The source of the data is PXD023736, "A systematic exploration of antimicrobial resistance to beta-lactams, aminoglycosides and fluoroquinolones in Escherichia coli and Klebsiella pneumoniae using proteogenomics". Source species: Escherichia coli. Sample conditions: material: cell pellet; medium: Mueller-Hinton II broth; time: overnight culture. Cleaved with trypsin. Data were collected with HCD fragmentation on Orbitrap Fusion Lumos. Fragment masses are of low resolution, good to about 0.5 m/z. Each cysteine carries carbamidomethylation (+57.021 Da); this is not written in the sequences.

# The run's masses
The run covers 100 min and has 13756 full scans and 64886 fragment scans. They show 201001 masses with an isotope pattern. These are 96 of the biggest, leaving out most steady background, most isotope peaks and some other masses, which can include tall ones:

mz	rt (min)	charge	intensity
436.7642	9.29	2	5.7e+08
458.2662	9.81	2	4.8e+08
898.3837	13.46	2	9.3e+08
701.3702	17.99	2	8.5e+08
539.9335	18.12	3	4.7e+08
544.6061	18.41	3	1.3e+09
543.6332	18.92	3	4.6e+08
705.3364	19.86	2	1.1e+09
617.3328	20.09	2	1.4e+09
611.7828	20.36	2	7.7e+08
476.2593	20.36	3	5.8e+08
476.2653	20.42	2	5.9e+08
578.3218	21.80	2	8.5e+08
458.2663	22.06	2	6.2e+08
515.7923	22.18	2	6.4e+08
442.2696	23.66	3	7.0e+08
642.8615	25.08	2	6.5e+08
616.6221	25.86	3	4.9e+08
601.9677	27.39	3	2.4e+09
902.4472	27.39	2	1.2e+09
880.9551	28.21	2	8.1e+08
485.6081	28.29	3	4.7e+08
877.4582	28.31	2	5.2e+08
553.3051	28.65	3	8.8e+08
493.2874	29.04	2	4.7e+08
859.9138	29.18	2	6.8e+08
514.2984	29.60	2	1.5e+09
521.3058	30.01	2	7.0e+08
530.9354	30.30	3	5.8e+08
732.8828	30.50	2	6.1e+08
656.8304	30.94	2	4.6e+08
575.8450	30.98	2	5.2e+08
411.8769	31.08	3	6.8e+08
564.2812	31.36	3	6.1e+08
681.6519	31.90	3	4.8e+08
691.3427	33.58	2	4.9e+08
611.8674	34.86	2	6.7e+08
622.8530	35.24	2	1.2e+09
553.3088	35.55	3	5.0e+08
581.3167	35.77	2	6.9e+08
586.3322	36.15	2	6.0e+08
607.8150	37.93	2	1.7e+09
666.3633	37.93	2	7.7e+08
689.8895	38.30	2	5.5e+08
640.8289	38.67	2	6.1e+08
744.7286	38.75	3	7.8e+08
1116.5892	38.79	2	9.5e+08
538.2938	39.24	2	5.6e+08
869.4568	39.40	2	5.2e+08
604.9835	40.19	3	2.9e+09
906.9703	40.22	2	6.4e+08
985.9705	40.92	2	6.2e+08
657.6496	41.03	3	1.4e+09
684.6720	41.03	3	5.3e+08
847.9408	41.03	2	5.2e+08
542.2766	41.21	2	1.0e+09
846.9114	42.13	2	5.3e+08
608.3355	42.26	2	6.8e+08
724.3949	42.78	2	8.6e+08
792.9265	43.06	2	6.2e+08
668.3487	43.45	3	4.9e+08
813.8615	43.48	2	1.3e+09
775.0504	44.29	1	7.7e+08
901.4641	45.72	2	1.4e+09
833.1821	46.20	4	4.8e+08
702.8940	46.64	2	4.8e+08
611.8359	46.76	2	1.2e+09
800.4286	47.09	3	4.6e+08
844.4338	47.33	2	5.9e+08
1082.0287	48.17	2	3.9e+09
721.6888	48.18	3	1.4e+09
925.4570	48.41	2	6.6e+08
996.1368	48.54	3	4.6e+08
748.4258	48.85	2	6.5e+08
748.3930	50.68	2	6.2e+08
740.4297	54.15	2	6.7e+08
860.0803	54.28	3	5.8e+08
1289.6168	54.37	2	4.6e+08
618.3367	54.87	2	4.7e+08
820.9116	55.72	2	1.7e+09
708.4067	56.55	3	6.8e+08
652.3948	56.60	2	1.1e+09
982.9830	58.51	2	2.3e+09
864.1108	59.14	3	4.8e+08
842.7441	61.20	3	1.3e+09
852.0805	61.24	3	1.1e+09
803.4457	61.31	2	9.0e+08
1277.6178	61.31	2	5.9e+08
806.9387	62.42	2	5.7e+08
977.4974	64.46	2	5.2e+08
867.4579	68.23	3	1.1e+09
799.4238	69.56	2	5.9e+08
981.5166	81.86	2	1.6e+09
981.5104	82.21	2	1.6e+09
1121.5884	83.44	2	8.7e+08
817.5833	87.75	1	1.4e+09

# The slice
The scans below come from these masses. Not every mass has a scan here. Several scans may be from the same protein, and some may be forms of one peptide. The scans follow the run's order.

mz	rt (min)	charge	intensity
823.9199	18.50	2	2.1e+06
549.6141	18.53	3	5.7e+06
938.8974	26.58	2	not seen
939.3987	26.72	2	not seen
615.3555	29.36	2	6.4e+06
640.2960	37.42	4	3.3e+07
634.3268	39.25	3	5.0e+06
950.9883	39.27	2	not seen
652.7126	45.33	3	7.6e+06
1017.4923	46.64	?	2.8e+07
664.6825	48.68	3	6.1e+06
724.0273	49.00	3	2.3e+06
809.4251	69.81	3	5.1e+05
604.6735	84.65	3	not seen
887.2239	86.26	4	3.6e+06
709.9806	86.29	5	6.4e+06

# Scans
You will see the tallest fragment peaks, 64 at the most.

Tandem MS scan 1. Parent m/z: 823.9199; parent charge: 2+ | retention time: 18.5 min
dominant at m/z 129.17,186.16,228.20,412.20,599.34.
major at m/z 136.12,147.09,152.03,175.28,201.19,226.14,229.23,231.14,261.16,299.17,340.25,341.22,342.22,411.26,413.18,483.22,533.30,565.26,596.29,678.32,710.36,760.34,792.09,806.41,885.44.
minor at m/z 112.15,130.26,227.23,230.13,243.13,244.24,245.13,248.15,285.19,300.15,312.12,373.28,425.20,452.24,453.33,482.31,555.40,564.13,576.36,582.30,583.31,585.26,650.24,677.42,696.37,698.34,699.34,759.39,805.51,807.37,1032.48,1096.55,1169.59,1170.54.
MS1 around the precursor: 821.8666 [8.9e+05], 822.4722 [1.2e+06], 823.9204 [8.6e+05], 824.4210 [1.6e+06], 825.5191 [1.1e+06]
Peak annotations: 129.17 y1-H2O | 147.09 y1 | 201.19 a2 | 243.13 y2-H2O | 261.16 y2 | 533.30 b5-H2O | 698.34 b6 | 1096.55 y9
Candidate: DIGKHFSVNQM[+15.9949]INK
Confidence: 90%

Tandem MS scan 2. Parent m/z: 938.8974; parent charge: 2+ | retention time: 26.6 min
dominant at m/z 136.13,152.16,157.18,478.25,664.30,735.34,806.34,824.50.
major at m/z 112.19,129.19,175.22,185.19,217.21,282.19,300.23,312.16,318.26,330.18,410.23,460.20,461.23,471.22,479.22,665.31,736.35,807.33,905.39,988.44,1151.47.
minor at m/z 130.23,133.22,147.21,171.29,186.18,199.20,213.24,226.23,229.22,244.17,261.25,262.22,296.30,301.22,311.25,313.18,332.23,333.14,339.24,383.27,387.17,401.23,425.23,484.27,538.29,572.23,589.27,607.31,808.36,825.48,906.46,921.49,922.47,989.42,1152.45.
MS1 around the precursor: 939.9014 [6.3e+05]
Peak annotations: 129.19 y1-H2O | 136.13 Y immonium | 147.21 y1 | 157.18 a2 | 185.19 b2 | 244.17 y2-NH3 | 261.25 y2 | 282.19 b3-H2O | 300.23 b3 | 318.26 y3 | 383.27 b4-H2O | 401.23 b4 | 460.20 y4-H2O | 478.25 y4 | 479.22 y4 13C | 484.27 b5-H2O | 589.27 y5-H2O | 607.31 y5 | 664.30 y6 | 665.31 y6 13C | 735.34 y7 | 736.35 y7 13C | 806.34 y8 | 807.33 y8 13C | 905.39 y9 | 906.46 y9 13C
Candidate: ALDTTCYM[+15.9949]VAAGECGNK
Confidence: 99%

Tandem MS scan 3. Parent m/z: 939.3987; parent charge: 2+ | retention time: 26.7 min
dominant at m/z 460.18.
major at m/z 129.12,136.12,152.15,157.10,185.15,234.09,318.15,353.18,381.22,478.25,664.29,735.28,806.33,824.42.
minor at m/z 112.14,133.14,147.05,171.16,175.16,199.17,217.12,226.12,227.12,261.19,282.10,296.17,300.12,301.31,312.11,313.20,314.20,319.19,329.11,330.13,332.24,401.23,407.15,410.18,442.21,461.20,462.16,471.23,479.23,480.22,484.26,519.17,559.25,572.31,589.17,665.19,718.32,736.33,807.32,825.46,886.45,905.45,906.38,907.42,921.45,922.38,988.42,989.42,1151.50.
Peak annotations: 129.12 y1-H2O | 136.12 Y immonium | 147.05 y1 | 157.10 a2 | 185.15 b2 | 261.19 y2 | 282.10 b3-H2O | 300.12 b3 | 318.15 y3 | 401.23 b4 | 460.18 y4-H2O | 478.25 y4 | 479.23 y4 13C | 484.26 b5-H2O | 664.29 y6 | 665.19 y6 13C | 718.32 y7-NH3 | 735.28 y7 | 736.33 y7 13C | 806.33 y8 | 905.45 y9 | 906.38 y9 13C
Candidate: ALDTTCYM[+15.9949]VAAGECGNK selected as M+1
Confidence: 99%

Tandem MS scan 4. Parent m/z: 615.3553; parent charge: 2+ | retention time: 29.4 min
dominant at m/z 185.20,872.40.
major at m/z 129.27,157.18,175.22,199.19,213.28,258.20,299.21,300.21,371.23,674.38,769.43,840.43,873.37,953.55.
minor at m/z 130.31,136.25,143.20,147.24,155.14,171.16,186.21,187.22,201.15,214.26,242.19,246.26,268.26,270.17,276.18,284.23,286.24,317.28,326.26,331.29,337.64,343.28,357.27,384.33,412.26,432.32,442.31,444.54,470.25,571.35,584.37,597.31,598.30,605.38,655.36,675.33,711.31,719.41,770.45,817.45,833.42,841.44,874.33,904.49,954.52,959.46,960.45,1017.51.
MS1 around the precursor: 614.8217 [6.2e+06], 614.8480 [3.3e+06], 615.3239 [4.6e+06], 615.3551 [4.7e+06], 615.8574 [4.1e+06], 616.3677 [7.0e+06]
Peak annotations: 157.18 y1-H2O | 175.22 y1 | 185.20 a2 | 213.28 b2 | 326.26 b3 | 719.41 y6 | 833.42 y7 | 904.49 y8 | 1017.51 y9
Candidate: LVLANAQM[+15.9949]VVR
Confidence: 75%
Lower-ranked matches: something unlisted [25%]

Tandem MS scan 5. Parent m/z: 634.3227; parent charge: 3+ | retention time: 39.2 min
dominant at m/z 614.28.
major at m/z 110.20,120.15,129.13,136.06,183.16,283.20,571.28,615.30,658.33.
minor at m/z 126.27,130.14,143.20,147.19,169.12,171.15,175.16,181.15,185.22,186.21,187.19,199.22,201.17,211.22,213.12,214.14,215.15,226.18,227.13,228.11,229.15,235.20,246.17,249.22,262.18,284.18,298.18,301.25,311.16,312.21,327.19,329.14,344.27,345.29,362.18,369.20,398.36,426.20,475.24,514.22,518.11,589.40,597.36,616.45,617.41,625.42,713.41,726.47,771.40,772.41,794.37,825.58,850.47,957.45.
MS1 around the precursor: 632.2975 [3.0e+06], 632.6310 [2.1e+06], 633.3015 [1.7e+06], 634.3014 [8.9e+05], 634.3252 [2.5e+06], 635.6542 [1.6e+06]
Peak annotations: 110.20 H immonium | 175.16 y1 | 214.14 y2-H2O | 215.15 y2-NH3 | 262.18 b2 | 311.16 y3-H2O | 329.14 y3 | 589.40 y11²⁺ | 597.36 y6-NH3 | 614.28 y6 | 615.30 y6 13C | 713.41 y7 | 850.47 y8
Candidate: NM[+15.9949]M[+15.9949]TTILTIHVPSTPGR
Confidence: 95%

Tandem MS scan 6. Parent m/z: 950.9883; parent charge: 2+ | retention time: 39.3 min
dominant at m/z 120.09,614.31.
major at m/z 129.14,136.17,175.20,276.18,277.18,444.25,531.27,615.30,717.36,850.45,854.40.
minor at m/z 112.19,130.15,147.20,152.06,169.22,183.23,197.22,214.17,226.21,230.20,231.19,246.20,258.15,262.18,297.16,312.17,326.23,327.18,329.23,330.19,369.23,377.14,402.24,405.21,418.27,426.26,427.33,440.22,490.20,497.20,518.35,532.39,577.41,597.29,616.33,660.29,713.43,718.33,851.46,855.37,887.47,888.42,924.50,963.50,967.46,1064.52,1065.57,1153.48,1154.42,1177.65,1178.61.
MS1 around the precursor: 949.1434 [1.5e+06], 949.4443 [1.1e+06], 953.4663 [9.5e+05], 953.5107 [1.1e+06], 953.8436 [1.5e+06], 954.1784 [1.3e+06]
The same neutral mass as scan 5, at another charge and at about the same time. The peaks in common include scan 5's b2, y1, y3, y6, y7 and y8.
Peak annotations: 175.20 y1 | 214.17 y2-H2O | 262.18 b2 | 312.17 y3-NH3 | 329.23 y3 | 597.29 y6-NH3 | 614.31 y6 | 615.30 y6 13C | 713.43 y7 | 850.45 y8 | 851.46 y8 13C | 963.50 y9 | 1064.52 y10 | 1065.57 y10 13C | 1177.65 y11 | 1178.61 y11 13C
Candidate: NM[+15.9949]M[+15.9949]TTILTIHVPSTPGR
Confidence: 99%

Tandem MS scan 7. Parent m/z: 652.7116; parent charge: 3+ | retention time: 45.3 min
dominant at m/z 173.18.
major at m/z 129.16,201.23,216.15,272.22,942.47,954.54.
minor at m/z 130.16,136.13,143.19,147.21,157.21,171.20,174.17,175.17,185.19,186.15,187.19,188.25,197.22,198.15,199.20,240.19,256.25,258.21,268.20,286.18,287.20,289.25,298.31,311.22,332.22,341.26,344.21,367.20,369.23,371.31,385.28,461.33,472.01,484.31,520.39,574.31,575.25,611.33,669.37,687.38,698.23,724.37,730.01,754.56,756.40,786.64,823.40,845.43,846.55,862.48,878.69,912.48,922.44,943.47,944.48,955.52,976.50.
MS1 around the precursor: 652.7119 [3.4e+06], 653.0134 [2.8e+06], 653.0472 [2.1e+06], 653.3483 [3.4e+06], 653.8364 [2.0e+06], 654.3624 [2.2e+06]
Peak annotations: 129.16 y1-H2O | 147.21 y1 | 173.18 a2 | 201.23 b2 | 272.22 b3 | 289.25 y3 | 385.28 b4 | 669.37 y7 | 730.01 y15²⁺ | 756.40 y8 | 786.64 y16²⁺ | 846.55 a9 | 878.69 y18²⁺ | 954.54 y10 | 955.52 y10 13C
Candidate: SIALLAM[+15.9949]TGKPTSPLGLAAK
Confidence: 90%

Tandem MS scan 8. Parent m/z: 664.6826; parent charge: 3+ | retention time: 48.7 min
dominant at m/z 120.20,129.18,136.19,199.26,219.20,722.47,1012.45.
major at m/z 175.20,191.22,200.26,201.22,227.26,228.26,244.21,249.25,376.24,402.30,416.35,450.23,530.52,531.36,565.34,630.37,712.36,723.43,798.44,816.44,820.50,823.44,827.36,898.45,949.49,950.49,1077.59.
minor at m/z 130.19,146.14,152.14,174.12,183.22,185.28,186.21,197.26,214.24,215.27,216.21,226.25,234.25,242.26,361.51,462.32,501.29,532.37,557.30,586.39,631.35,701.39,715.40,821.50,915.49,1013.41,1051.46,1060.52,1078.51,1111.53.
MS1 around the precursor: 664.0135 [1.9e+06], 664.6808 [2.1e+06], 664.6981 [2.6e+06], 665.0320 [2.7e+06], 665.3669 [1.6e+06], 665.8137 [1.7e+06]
Peak annotations: 175.20 y1 | 214.24 a2 | 242.26 b2 | 416.35 y3 | 531.36 y4 | 532.37 y4 13C | 586.39 b5 | 630.37 y5 | 631.35 y5 13C | 715.40 b6 | 798.44 b7-H2O | 816.44 b7 | 820.50 y6 | 821.50 y6 13C | 915.49 b8 | 949.49 y7 | 950.49 y7 13C | 1060.52 y8-NH3 | 1077.59 y8 | 1078.51 y8 13C
Candidate: KLNTEETVQEW[+3.9949]VDKIR
Confidence: 90%

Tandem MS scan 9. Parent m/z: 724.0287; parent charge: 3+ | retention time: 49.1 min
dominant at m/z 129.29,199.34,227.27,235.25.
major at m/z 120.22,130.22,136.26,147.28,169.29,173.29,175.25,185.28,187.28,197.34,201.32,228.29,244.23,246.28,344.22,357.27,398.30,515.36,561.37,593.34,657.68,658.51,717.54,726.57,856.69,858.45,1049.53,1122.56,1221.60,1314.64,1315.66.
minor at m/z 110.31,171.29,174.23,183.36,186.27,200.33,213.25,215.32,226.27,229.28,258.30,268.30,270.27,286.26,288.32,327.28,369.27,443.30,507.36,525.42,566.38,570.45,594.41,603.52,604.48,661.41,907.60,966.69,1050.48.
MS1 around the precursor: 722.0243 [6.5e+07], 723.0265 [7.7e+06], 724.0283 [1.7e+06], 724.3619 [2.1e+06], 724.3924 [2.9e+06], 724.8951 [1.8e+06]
Peak annotations: 110.31 H immonium | 120.22 F immonium | 136.26 Y immonium | 175.25 y1 | 235.25 a2 | 246.28 y2 | 593.34 y5 | 604.48 y15³⁺ | 657.68 y11²⁺ | 717.54 y12-H2O²⁺ | 726.57 y12²⁺ | 856.69 y14²⁺ | 1314.64 y11 | 1315.66 y11 13C
Candidate: DFPVFLHPQTHEEYALAR
Confidence: 90%

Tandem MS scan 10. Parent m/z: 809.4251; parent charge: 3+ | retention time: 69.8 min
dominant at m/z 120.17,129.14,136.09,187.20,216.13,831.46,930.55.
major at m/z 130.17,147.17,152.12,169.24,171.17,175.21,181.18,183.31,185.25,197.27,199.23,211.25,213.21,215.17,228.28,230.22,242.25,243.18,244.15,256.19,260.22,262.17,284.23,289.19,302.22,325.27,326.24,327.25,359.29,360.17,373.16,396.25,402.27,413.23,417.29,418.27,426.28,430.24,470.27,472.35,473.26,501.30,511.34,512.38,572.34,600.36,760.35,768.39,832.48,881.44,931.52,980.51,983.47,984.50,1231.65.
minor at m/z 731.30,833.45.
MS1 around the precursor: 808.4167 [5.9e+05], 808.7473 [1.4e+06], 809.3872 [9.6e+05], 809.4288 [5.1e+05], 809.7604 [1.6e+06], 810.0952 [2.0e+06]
Peak annotations: 129.14 y1-H2O | 147.17 y1 | 216.13 b2 | 260.22 y2 | 359.29 y3 | 426.28 b4 | 472.35 y4 | 600.36 y5 | 760.35 y6 | 831.46 y7 | 832.48 y7 13C | 930.55 y8 | 931.52 y8 13C | 983.47 b9 | 984.50 b9 13C | 1231.65 y11
Candidate: SQPLNADQELVSDVVACQLVIK
Confidence: 99%

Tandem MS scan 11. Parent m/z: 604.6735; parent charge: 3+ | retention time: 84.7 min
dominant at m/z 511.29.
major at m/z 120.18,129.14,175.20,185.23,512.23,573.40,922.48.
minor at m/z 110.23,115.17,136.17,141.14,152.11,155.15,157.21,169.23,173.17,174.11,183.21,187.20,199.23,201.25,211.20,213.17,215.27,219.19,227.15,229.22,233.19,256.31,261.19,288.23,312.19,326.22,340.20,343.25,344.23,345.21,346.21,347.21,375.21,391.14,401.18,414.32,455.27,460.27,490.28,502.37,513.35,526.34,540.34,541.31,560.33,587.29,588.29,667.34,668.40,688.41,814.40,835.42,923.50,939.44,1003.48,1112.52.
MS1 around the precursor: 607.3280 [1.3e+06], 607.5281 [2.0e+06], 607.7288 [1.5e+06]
Peak annotations: 120.18 F immonium | 175.20 y1 | 185.23 a2 | 213.17 b2 | 256.31 y5²⁺ | 326.22 y3-NH3 | 343.25 y3 | 414.32 y4 | 511.29 y5 | 512.23 y5 13C | 573.40 b10²⁺ | 667.34 y7 | 814.40 b7 or y8
Candidate: VLFPEIDALFGVPAPAR
Confidence: 90%

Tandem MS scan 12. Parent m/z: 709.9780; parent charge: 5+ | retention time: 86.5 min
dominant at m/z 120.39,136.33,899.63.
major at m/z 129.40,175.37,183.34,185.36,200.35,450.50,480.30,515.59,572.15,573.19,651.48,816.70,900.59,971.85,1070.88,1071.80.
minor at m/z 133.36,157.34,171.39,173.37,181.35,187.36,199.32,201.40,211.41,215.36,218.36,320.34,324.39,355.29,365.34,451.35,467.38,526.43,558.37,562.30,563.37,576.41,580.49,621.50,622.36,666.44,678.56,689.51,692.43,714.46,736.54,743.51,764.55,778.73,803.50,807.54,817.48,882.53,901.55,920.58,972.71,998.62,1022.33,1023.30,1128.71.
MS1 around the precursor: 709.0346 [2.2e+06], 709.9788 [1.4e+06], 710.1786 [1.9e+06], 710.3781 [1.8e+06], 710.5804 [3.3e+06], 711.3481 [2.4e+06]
Peak annotations: 120.39 F immonium | 136.33 Y immonium | 175.37 y1 | 185.36 b2 | 450.50 y7²⁺ or b5-NH3 | 467.38 b5 | 558.37 y4-H2O | 563.37 b6-NH3 | 576.41 y4 | 580.49 b6 | 651.48 b7 | 689.51 y5 | 714.46 y19³⁺ | 764.55 b8 | 778.73 y13²⁺ | 899.63 y7 | 900.59 y7 13C | 971.85 y17²⁺ | 998.62 y8 | 1022.33 y18²⁺ | 1070.88 y19²⁺
Candidate: LAQGPIALYCGFDPTADSLHLGHLVPLLCLKR
Confidence: 90%

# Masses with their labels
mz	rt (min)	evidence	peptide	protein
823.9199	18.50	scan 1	DIGKHFSVNQM[+15.9949]INK	tyrS
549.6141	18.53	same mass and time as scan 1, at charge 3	DIGKHFSVNQM[+15.9949]INK	tyrS
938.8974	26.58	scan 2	ALDTTCYM[+15.9949]VAAGECGNK	ybeM
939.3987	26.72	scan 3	ALDTTCYM[+15.9949]VAAGECGNK selected as M+1	ybeM
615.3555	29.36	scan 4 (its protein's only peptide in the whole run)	LVLANAQM[+15.9949]VVR (uncertain)	glpD, if the peptide is right (rests on one peptide)
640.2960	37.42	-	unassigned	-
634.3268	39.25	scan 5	NM[+15.9949]M[+15.9949]TTILTIHVPSTPGR	ybeM
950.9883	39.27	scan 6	NM[+15.9949]M[+15.9949]TTILTIHVPSTPGR	ybeM
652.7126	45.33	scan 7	SIALLAM[+15.9949]TGKPTSPLGLAAK	gutQ
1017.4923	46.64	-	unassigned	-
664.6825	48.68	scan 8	KLNTEETVQEW[+3.9949]VDKIR	tyrS
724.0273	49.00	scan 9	DFPVFLHPQTHEEYALAR	cca
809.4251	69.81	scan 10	SQPLNADQELVSDVVACQLVIK	yecJ
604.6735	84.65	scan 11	VLFPEIDALFGVPAPAR	cca
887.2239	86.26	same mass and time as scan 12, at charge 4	LAQGPIALYCGFDPTADSLHLGHLVPLLCLKR	tyrS
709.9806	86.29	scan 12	LAQGPIALYCGFDPTADSLHLGHLVPLLCLKR	tyrS

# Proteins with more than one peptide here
- Scans 1, 8 and 12: 3 peptides of Tyrosine--tRNA ligase (tyrS, P0AGK0). These scans cover residues 29-60, 90-105 and 141-154 of its 424 residues.
- Scans 2, 3, 5 and 6: 2 peptides of Deaminated glutathione amidase (ybeM, P58054). These scans cover residues 75-91 and 191-207 of its 262 residues.
- Scans 9 and 11: 2 peptides of Multifunctional CCA protein (cca, Q8XBL4). These scans cover residues 45-62 and 205-221 of its 412 residues.